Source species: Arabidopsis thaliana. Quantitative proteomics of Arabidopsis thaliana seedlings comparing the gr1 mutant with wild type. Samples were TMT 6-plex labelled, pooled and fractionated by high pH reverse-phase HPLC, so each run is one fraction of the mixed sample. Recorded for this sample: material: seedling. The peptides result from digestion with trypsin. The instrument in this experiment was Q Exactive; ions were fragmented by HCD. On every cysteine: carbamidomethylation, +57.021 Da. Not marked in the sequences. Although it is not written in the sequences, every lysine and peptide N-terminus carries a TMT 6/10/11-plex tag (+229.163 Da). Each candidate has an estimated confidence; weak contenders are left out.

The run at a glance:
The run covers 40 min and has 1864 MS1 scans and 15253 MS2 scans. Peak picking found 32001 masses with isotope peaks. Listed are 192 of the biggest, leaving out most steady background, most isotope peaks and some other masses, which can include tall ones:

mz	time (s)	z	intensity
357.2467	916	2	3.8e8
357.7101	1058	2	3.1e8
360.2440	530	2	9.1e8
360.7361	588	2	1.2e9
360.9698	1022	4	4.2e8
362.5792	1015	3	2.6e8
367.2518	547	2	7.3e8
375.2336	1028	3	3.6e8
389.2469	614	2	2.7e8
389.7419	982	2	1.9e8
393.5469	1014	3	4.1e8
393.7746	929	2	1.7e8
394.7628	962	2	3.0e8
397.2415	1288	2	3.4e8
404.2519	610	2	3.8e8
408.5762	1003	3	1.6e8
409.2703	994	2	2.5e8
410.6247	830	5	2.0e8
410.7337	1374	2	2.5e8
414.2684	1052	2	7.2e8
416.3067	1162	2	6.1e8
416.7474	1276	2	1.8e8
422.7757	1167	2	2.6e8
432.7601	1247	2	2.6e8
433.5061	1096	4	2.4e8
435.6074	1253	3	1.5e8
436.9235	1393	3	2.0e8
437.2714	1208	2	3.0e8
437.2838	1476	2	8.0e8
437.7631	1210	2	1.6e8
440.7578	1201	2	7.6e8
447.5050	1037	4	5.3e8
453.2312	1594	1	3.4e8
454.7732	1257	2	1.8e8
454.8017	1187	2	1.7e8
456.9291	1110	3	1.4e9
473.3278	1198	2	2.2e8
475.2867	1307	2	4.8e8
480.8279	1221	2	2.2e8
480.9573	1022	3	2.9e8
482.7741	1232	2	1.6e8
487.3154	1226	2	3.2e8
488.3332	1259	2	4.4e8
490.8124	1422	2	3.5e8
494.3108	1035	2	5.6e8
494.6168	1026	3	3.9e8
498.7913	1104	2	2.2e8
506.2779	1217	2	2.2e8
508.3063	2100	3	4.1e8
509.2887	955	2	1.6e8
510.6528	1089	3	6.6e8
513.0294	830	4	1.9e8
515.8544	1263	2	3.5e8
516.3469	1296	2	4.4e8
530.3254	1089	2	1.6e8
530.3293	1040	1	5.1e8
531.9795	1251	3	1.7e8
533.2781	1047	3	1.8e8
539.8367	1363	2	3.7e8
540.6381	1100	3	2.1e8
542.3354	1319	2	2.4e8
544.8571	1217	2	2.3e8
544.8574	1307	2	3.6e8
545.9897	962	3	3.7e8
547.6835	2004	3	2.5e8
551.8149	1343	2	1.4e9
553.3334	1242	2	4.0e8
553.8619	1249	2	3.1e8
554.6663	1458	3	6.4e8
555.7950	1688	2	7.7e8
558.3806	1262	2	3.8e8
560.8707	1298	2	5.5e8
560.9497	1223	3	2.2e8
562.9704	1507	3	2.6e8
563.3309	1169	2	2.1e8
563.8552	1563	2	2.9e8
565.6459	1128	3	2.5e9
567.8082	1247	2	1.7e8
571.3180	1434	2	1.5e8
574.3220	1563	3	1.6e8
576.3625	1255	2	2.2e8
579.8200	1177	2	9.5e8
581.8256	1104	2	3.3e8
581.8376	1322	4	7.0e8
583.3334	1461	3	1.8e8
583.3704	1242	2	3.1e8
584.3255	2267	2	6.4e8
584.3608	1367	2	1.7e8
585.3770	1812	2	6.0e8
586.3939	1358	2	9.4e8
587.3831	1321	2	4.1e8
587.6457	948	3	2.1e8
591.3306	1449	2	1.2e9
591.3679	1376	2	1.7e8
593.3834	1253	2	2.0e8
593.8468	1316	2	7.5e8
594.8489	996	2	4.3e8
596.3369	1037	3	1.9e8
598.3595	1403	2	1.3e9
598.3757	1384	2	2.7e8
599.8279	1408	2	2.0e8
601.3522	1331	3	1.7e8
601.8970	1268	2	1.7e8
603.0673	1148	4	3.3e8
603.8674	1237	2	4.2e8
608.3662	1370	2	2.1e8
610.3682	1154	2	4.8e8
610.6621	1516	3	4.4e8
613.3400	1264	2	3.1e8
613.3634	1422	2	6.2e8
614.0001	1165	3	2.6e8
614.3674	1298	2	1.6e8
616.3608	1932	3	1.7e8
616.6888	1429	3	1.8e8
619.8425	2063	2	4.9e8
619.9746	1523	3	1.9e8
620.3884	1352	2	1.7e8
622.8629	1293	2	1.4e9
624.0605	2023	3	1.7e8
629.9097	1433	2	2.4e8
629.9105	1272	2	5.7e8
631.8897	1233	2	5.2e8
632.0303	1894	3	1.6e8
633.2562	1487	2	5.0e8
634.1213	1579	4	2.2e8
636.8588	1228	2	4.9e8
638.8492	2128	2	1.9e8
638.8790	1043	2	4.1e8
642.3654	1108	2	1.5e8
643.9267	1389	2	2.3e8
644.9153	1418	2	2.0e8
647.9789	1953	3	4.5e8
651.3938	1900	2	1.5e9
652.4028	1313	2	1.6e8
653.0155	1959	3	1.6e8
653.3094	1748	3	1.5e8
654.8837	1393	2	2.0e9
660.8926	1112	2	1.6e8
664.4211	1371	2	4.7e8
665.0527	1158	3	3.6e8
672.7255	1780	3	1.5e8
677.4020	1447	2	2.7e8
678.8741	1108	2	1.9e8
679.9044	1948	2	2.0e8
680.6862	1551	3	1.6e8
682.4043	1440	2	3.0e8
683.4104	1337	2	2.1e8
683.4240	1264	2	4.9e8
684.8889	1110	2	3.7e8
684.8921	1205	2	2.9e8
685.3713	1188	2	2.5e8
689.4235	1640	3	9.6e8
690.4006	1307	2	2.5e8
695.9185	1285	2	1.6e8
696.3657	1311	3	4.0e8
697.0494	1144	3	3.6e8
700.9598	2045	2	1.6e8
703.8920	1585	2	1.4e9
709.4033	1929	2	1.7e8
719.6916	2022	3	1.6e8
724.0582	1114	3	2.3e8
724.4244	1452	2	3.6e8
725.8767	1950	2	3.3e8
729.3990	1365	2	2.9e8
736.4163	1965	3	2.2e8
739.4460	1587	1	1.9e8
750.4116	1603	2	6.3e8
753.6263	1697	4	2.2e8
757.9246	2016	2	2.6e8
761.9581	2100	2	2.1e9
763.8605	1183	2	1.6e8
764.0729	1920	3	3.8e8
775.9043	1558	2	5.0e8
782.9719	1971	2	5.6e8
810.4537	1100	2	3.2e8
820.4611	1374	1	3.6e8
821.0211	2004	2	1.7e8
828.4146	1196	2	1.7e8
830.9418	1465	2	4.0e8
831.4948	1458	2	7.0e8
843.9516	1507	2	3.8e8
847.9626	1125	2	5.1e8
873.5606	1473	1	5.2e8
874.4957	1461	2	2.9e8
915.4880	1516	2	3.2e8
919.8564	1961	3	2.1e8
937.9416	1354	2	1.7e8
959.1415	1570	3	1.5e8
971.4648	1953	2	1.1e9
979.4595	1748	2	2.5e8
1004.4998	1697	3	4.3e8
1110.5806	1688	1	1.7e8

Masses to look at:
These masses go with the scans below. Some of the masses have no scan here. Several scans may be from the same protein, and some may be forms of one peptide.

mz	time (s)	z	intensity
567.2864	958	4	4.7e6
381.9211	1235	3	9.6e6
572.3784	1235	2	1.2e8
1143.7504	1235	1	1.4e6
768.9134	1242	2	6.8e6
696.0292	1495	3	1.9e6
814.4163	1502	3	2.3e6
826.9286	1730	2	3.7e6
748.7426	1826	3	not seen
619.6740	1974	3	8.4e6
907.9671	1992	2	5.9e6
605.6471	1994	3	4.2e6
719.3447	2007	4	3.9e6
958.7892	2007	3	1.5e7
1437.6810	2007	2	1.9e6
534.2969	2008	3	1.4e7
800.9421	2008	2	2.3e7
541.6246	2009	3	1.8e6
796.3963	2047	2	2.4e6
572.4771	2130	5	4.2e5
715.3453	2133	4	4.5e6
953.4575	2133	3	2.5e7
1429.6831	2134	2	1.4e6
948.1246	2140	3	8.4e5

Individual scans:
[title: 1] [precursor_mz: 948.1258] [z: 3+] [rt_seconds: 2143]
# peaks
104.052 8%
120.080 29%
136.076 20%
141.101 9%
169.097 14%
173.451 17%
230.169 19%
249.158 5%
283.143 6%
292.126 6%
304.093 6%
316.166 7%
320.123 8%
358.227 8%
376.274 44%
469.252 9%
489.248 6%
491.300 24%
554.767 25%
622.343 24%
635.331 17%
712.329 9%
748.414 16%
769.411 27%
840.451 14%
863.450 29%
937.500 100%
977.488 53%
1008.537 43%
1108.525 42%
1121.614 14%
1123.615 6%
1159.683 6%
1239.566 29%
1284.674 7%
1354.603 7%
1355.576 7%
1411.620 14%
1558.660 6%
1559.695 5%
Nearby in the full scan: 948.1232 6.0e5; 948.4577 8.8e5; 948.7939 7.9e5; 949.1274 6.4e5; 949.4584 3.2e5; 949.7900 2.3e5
Rank 1: QYNLDNMMDGFYIAPAFMDK [very high, 99%]
Protein: Ribulose bisphosphate carboxylase/oxygenase activase, chloroplastic (RCA, P10896)
Peak identities:
376.274	y1
491.300	y2
622.343	y3
769.411	y4
840.451	y5
937.500	y6
469.252	y6++
1008.537	y7
1121.614	y8
1284.674	y9
358.227	b1
635.331	b3
748.414	b4
863.450	b5
977.488	b6
1108.525	b7
1239.566	b8
1354.603	b9
1411.620	b10
1558.660	b11
141.101	internal AP-CO
169.097	internal AP
304.093	internal MDG
316.166	internal PAF
320.123	internal DGF
104.052	imm(M)
120.080	imm(F)
136.076	imm(Y)
230.169	whole tag

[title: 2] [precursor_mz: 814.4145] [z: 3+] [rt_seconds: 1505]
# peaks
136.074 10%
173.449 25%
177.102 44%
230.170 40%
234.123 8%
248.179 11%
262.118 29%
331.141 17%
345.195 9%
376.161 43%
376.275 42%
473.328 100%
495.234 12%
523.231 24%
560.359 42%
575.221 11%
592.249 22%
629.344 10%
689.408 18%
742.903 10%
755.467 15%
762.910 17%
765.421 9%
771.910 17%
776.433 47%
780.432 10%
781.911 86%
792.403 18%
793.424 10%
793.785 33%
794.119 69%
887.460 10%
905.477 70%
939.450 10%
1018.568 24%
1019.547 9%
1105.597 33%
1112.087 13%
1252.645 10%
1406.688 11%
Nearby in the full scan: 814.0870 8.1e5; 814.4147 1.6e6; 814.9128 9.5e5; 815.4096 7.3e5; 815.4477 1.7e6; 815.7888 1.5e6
Rank 1: TPNSYM[Oxidation]LQQFDN[Deamidated]PANPK via the M+1 peak [very low, 25%] / TPNSYM[Oxidation]LQQ[Deamidated]FDNPANPK via the M+1 peak [very low, 15%] / TPNSYM[Oxidation]LQ[Deamidated]QFDNPANPK via the M+1 peak [very low, 15%] / TPNSYM[Oxidation]LQQFDNPANPK via the M+2 peak [very low, 5%]
Protein: Cysteine synthase, chloroplastic/chromoplastic (OASB, P47999), if the peptide is right
Peak identities, assuming the first:
376.275	y1
473.328	y2
755.467	y5
629.344	b4
792.403	b5
939.450	b6
136.074	imm(Y)
230.170	whole tag

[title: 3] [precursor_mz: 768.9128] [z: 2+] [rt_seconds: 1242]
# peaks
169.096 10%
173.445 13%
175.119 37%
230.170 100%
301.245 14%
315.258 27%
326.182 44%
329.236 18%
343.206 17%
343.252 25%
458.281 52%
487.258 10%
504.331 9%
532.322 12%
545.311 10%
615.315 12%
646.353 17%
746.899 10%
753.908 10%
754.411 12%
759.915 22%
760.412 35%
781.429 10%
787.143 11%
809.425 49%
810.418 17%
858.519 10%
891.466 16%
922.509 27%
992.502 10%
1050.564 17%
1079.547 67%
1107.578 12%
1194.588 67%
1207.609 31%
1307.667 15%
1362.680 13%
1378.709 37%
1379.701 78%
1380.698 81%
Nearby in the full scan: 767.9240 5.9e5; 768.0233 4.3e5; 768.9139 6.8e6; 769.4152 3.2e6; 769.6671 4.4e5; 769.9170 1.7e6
Rank 1: IDSTYIQGSPAR [very high, 99%]
Protein: Peptidyl-prolyl cis-trans isomerase FKBP20-2, chloroplastic (FKBP20-2, Q0WRJ7)
Peak identities:
175.119	y1
343.206	y3
487.258	y5
615.315	y6
891.466	y8
992.502	y9
1079.547	y10
1194.588	y11
343.252	b1
458.281	b2
545.311	b3
646.353	b4
809.425	b5
922.509	b6
1050.564	b7
1107.578	b8
326.182	y3-NH3
315.258	a1
781.429	a5
759.915	prec-H2O++
760.412	prec-NH3++
169.096	internal PA
230.170	whole tag

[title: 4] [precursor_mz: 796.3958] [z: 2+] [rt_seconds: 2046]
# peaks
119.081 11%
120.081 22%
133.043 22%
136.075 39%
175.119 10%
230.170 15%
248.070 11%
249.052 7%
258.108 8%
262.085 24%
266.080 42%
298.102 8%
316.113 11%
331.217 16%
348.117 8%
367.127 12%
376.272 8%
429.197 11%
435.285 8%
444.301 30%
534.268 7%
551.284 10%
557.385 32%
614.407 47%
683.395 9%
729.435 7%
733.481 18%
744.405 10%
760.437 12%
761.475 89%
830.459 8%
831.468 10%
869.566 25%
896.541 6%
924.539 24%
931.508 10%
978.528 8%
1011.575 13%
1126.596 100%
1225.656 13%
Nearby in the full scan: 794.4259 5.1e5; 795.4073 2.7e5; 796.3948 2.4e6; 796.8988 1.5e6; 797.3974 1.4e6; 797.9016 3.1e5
Rank 1: TIIGFYSDVTCS [very high, 99%]
Protein: Peptidyl-prolyl cis-trans isomerase FKBP20-2, chloroplastic (FKBP20-2, Q0WRJ7)
Peak identities:
266.080	y2
367.127	y3
331.217	b1
444.301	b2
557.385	b3
614.407	b4
761.475	b5
924.539	b6
1011.575	b7
1126.596	b8
1225.656	b9
248.070	y2-H2O
733.481	a5
896.541	a6
262.085	internal TC
120.081	imm(F)
133.043	imm(C(cam))
136.075	imm(Y)
230.170	whole tag

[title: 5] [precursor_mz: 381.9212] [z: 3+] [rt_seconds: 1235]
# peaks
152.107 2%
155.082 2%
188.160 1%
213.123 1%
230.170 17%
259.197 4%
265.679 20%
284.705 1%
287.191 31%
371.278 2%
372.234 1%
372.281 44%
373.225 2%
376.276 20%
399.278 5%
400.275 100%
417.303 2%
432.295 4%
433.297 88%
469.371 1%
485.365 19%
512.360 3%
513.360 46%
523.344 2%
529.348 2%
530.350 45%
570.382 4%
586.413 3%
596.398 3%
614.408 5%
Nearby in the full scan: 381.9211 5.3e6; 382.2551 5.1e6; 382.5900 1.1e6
Rank 1: GLITPGK [very high, 99%]
Protein: Cysteine synthase, chloroplastic/chromoplastic (OASB, P47999) (or a close relative)
Peak identities:
376.276	y1
433.297	y2
530.350	y3
265.679	y3++
287.191	b1
400.275	b2
513.360	b3
614.408	b4
596.398	b4-H2O
259.197	a1
372.281	a2
485.365	a3
586.413	a4
155.082	internal PG
230.170	whole tag

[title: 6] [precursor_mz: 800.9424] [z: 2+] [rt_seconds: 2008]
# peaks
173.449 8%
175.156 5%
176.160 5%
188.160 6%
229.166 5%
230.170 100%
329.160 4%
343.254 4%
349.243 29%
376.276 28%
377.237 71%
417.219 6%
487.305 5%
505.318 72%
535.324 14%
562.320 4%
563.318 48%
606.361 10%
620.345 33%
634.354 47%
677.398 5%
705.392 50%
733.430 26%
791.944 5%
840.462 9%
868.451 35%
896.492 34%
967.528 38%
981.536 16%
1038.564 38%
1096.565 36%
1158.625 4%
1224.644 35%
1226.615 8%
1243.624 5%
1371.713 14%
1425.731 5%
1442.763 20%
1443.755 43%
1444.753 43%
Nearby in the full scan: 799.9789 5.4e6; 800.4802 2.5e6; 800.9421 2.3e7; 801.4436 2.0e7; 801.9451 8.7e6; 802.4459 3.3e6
Rank 1: FWAAYIDEK [very high, 99%]
Protein: Glutathione S-transferase U17 (GSTU17, Q9FUS8)
Peak identities:
376.276	y1
505.318	y2
620.345	y3
733.430	y4
896.492	y5
967.528	y6
1038.564	y7
1224.644	y8
377.237	b1
563.318	b2
634.354	b3
705.392	b4
868.451	b5
981.536	b6
1096.565	b7
487.305	y2-H2O
349.243	a1
535.324	a2
606.361	a3
677.398	a4
840.462	a5
791.944	prec-H2O++
329.160	internal WAA
230.170	whole tag

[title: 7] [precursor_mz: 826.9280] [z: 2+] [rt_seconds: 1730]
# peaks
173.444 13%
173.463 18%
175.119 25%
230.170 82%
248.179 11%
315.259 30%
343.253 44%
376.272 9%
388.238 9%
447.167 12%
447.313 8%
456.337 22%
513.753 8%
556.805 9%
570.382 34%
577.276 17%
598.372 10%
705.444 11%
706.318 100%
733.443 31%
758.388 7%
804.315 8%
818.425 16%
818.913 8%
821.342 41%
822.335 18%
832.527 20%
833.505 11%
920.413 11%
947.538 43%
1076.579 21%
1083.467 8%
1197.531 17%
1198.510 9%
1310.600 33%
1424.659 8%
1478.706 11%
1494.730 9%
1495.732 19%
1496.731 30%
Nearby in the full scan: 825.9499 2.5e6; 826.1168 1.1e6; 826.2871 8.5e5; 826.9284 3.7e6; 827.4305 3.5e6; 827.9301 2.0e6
Rank 1: ILNYVN[Deamidated]ELCER [very high, 99%]
Protein: Aspartic proteinase A1 (APA1, O65390)
Peak identities:
175.119	y1
577.276	y4
706.318	y5
821.342	y6
920.413	y7
1083.467	y8
1310.600	y10
343.253	b1
456.337	b2
570.382	b3
733.443	b4
947.538	b6
1076.579	b7
447.167	y3-NH3
804.315	y6-NH3
315.259	a1
705.444	a4
230.170	whole tag

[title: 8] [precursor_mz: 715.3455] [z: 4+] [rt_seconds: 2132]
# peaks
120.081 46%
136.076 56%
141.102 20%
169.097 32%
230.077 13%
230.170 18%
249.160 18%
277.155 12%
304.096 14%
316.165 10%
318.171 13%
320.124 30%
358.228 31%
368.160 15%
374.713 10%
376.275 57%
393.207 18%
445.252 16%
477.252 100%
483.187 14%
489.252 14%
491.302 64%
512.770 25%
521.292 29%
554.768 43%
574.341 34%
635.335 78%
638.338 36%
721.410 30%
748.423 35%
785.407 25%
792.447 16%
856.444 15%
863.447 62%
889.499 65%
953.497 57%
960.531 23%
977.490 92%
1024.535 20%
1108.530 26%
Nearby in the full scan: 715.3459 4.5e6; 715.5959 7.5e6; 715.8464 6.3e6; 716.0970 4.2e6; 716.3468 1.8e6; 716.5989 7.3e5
Relative to scan 1, the neutral mass is about 16.00 Da heavier. Recurring here: scan 1's b1, b3, b4, b5, b6, b7, y1 and y2. Moved by the same mass, divided by the ion's charge: scan 1's y3 to 638.338, y4 to 785.407, y5 to 856.444, y6 to 953.497, y6++ to 477.252.
Rank 1: QYNLDNMMDGFYIAPAFM[Oxidation]DK [very high, 99%]
Protein: Ribulose bisphosphate carboxylase/oxygenase activase, chloroplastic (RCA, P10896)
Peak identities:
376.275	y1
491.302	y2
638.338	y3
785.407	y4
393.207	y4++
856.444	y5
953.497	y6
477.252	y6++
1024.535	y7
512.770	y7++
358.228	b1
521.292	b2
635.335	b3
748.423	b4
863.447	b5
977.490	b6
1108.530	b7
574.341	y3-CH4SO
721.410	y4-CH4SO
792.447	y5-CH4SO
889.499	y6-CH4SO
445.252	y6-CH4SO++
960.531	y7-CH4SO
141.102	internal AP-CO
169.097	internal AP
230.077	internal DN
249.160	internal YI-CO
277.155	internal YI
304.096	internal MDG
316.165	internal PAF
320.124	internal DGF
368.160	internal GFY
483.187	internal DGFY
120.081	imm(F)
136.076	imm(Y)
230.170	whole tag

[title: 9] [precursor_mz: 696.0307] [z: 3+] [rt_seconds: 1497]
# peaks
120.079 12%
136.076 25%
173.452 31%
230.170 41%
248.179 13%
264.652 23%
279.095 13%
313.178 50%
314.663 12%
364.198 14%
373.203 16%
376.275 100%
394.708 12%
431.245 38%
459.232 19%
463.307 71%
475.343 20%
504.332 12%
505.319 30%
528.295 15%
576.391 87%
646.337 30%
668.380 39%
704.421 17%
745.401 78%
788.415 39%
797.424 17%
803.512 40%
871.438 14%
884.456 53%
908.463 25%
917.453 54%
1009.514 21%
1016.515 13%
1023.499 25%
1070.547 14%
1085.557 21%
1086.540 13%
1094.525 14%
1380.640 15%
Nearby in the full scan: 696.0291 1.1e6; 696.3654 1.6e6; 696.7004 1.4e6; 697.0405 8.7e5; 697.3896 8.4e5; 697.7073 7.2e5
Rank 1: SGGPPYEVSVSEYEK [very high, 99%]
Protein: hypothetical protein (AT9943_LOCUS9372, A0A7G2EHY1)
Peak identities:
376.275	y1
505.319	y2
668.380	y3
797.424	y4
884.456	y5
1070.547	y7
431.245	b3
528.295	b4
788.415	b6
917.453	b7
1016.515	b8
1085.557	b9-H2O
136.076	imm(Y)
230.170	whole tag

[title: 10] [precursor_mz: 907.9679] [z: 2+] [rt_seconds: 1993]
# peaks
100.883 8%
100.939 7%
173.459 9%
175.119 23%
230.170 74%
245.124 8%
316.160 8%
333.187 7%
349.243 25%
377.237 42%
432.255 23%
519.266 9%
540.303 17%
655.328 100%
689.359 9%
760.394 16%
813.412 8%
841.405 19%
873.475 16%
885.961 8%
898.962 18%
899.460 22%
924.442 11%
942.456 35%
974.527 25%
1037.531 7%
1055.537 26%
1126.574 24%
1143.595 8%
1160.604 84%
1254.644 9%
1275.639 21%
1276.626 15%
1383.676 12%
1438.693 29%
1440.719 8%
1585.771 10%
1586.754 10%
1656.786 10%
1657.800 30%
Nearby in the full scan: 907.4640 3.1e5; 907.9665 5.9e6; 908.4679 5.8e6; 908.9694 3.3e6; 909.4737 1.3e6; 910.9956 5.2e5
Rank 1: FYDWTLAQEVASR [very high, 99%]
Protein: NAD(P)H-quinone oxidoreductase subunit T, chloroplastic (ndhT, Q9SMS0)
Peak identities:
175.119	y1
333.187	y3
432.255	y4
689.359	y6
760.394	y7
873.475	y8
974.527	y9
1160.604	y10
1275.639	y11
1438.693	y12
377.237	b1
540.303	b2
655.328	b3
841.405	b4
942.456	b5
1055.537	b6
1126.574	b7
1254.644	b8
1383.676	b9
245.124	y2-NH3
316.160	y3-NH3
924.442	b5-H2O
1037.531	b6-H2O
349.243	a1
813.412	a4
898.962	prec-H2O++
899.460	prec-NH3++
230.170	whole tag

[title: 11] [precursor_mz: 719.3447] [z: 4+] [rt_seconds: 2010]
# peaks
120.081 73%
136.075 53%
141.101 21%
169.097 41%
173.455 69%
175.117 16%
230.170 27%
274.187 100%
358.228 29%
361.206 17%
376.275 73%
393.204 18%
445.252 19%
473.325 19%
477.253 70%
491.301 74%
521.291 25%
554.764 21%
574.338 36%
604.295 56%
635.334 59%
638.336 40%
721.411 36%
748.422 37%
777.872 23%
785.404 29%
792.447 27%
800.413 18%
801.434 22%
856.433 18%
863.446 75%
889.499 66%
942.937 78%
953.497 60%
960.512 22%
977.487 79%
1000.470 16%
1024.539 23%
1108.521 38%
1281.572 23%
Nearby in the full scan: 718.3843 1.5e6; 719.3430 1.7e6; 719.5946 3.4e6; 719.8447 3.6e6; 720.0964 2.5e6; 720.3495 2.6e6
Compared with scan 8, the neutral mass is about 16.00 Da heavier. The peaks in common include scan 8's y2, y3, y4, y4++, y5, y6, y6++ and y7.
Rank 1: QYNLDNMM[Oxidation]DGFYIAPAFM[Oxidation]DK [high, 95%]
Protein: Ribulose bisphosphate carboxylase/oxygenase activase, chloroplastic (RCA, P10896)
Peak identities:
376.275	y1
491.301	y2
638.336	y3
785.404	y4
393.204	y4++
856.433	y5
953.497	y6
477.253	y6++
1024.539	y7
358.228	b1
521.291	b2
635.334	b3
748.422	b4
863.446	b5
977.487	b6
1108.521	b7
574.338	y3-CH4SO
721.411	y4-CH4SO
361.206	y4-CH4SO++
792.447	y5-CH4SO
889.499	y6-CH4SO
445.252	y6-CH4SO++
141.101	internal AP-CO
169.097	internal AP
120.081	imm(F)
136.075	imm(Y)
230.170	whole tag

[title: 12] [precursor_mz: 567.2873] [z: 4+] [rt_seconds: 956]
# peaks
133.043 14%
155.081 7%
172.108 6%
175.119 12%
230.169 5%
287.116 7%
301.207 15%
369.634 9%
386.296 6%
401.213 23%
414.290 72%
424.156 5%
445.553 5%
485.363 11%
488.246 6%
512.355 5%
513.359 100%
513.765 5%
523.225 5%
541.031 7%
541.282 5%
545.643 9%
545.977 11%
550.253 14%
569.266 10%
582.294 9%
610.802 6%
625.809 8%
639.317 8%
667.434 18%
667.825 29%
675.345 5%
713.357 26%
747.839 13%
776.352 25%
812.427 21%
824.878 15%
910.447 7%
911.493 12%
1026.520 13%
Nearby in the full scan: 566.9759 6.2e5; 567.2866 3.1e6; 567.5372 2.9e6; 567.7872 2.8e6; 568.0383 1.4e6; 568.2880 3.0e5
Rank 1: ALVPGCGTGYDVVAMASPDR via the M+1 peak [low, 60%]
Protein: hypothetical protein (AT9943_LOCUS9372, A0A7G2EHY1), if the peptide is right
Peak identities:
175.119	y1
301.207	b1
414.290	b2
513.359	b3
667.434	b5
386.296	a2
485.363	a3
133.043	imm(C(cam))
230.169	whole tag

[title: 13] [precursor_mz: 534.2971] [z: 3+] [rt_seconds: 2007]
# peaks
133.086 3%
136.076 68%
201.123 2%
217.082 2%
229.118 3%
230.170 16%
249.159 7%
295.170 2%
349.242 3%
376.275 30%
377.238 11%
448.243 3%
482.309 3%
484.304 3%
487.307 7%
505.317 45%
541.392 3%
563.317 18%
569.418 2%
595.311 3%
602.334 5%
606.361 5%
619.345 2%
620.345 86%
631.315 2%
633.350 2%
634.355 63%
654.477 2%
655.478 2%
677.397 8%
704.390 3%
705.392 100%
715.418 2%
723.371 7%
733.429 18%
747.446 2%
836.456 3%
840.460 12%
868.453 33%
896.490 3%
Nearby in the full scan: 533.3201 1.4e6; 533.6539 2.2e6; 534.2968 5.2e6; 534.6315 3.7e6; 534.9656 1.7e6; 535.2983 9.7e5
The same neutral mass as scan 6, in a different charge state and at about the same time. Recurring here: that scan's b3, b4, b5, y1, y2, y3, y4 and y5.
Rank 1: FWAAYIDEK [very high, 99%]
Protein: Glutathione S-transferase U17 (GSTU17, Q9FUS8)
Peak identities:
376.275	y1
505.317	y2
620.345	y3
733.429	y4
896.490	y5
377.238	b1
563.317	b2
634.355	b3
705.392	b4
868.453	b5
487.307	y2-H2O
602.334	y3-H2O
715.418	y4-H2O
349.242	a1
606.361	a3
677.397	a4
840.460	a5
201.123	internal ID-CO
229.118	internal ID
136.076	imm(Y)
230.170	whole tag

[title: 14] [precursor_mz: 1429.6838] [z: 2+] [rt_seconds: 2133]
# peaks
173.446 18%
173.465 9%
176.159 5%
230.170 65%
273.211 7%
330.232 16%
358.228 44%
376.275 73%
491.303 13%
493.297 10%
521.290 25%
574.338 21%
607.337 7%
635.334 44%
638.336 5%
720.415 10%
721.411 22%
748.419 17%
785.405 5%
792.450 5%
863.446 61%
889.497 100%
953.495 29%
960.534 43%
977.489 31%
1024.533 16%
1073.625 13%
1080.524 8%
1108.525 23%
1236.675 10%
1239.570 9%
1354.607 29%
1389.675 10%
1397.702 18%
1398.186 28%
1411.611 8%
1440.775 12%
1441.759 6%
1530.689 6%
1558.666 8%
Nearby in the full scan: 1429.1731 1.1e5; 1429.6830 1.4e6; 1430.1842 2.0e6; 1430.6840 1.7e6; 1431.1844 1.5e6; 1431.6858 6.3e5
The same neutral mass as scan 8, in a different charge state and at about the same time. The peaks in common include that scan's b6, b7, y1, y2, y3, y4, y6 and y7.
Rank 1: QYNLDNMMDGFYIAPAFM[Oxidation]DK [very high, 99%]
Protein: Ribulose bisphosphate carboxylase/oxygenase activase, chloroplastic (RCA, P10896)
Peak identities:
376.275	y1
491.303	y2
638.336	y3
785.405	y4
953.495	y6
1024.533	y7
358.228	b1
521.290	b2
635.334	b3
748.419	b4
863.446	b5
977.489	b6
1108.525	b7
1239.570	b8
1354.607	b9
1411.611	b10
1558.666	b11
574.338	y3-CH4SO
721.411	y4-CH4SO
889.497	y6-CH4SO
960.534	y7-CH4SO
1236.675	y9-CH4SO
1440.775	y11-CH4SO
330.232	a1
493.297	a2
607.337	a3
1530.689	a11
230.170	whole tag

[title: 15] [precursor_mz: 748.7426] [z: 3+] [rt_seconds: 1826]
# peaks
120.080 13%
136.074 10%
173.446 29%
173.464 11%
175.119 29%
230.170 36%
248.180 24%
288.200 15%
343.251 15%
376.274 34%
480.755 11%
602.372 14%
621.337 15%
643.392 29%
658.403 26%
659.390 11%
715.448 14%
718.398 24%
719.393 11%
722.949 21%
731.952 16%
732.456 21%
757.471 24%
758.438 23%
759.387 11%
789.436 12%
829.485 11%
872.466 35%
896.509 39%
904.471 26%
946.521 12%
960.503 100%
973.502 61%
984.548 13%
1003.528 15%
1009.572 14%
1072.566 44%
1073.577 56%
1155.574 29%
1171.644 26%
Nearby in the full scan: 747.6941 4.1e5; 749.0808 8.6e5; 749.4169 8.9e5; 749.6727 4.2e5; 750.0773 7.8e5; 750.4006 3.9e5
Rank 1: M[Oxidation]LLDAGGGIVVTNDGNAILR [very high, 99%]
Protein: T-complex protein 1 subunit gamma (CCT3, Q84WV1)
Peak identities:
175.119	y1
288.200	y2
643.392	y6
872.466	y8
973.502	y9
1072.566	y10
1171.644	y11
718.398	b4
789.436	b5
960.503	b8
1073.577	b9
719.393	y15-H2O++
230.170	whole tag

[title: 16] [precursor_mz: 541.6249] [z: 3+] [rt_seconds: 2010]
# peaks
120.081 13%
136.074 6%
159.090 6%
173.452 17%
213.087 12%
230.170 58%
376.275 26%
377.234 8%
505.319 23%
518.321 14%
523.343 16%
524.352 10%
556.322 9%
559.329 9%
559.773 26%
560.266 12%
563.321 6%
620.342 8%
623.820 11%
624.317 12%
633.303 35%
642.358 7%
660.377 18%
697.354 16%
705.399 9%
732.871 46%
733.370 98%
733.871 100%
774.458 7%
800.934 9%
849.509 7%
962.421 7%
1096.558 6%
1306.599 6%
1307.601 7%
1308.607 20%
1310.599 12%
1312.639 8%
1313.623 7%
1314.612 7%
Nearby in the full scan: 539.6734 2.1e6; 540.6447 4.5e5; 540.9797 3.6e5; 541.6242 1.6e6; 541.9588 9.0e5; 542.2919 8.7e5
Compared with scan 6, this peptide measures about 21.98 Da heavier. Shared peaks include that scan's b1, b2, b4, y1 and y2.
Rank 1: FWAAYIDEK + a sodium ion in place of a proton (+21.982 Da) (site open) [high, 90%]
Protein: Glutathione S-transferase U17 (GSTU17, Q9FUS8)
Peak identities:
376.275	y1
505.319	y2
623.820	y8++
377.234	b1
563.321	b2
705.399	b4
624.317	y3-H2O
120.081	imm(F)
136.074	imm(Y)
159.090	imm(W)
230.170	whole tag

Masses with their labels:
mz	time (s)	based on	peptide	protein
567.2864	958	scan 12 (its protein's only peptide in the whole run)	ALVPGCGTGYDVVAMASPDR via the M+1 peak (uncertain)	hypothetical protein (A0A7G2EHY1), if the peptide is right (rests on one peptide)
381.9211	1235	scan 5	GLITPGK	OASB (or a close relative)
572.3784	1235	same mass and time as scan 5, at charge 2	GLITPGK	OASB (or a close relative)
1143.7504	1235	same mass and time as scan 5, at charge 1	GLITPGK	OASB (or a close relative)
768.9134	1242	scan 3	IDSTYIQGSPAR	FKBP20-2
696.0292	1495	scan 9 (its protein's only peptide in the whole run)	SGGPPYEVSVSEYEK	hypothetical protein (A0A7G2EHY1) (rests on one peptide)
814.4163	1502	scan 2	TPNSYM[Oxidation]LQQFDN[Deamidated]PANPK via the M+1 peak (only a guess)	OASB, if the peptide is right
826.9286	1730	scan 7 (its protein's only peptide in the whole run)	ILNYVN[Deamidated]ELCER	APA1 (rests on one peptide)
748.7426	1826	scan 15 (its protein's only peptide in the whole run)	M[Oxidation]LLDAGGGIVVTNDGNAILR	CCT3 (rests on one peptide)
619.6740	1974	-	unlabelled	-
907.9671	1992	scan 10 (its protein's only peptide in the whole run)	FYDWTLAQEVASR	ndhT (rests on one peptide)
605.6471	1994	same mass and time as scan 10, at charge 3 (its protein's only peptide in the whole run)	FYDWTLAQEVASR	ndhT (rests on one peptide)
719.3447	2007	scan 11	QYNLDNMM[Oxidation]DGFYIAPAFM[Oxidation]DK	RCA
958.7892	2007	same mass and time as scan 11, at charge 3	QYNLDNMM[Oxidation]DGFYIAPAFM[Oxidation]DK	RCA
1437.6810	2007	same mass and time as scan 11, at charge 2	QYNLDNMM[Oxidation]DGFYIAPAFM[Oxidation]DK	RCA
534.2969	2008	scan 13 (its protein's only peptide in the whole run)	FWAAYIDEK	GSTU17 (rests on one peptide)
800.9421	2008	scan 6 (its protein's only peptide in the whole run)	FWAAYIDEK	GSTU17 (rests on one peptide)
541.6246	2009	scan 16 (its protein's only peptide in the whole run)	FWAAYIDEK, carrying a sodium ion in place of a proton (+21.982 Da) at an undetermined site	GSTU17 (rests on one peptide)
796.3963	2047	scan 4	TIIGFYSDVTCS	FKBP20-2
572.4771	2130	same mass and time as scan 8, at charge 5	QYNLDNMMDGFYIAPAFM[Oxidation]DK	RCA
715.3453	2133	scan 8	QYNLDNMMDGFYIAPAFM[Oxidation]DK	RCA
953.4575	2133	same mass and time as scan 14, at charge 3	QYNLDNMMDGFYIAPAFM[Oxidation]DK	RCA
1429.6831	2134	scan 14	QYNLDNMMDGFYIAPAFM[Oxidation]DK	RCA
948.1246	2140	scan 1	QYNLDNMMDGFYIAPAFMDK	RCA

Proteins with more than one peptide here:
- Scans 3 and 4: 2 peptides of Peptidyl-prolyl cis-trans isomerase FKBP20-2, chloroplastic (FKBP20-2, Q0WRJ7). These scans cover residues 155-166 and 231-242 of its 242 residues.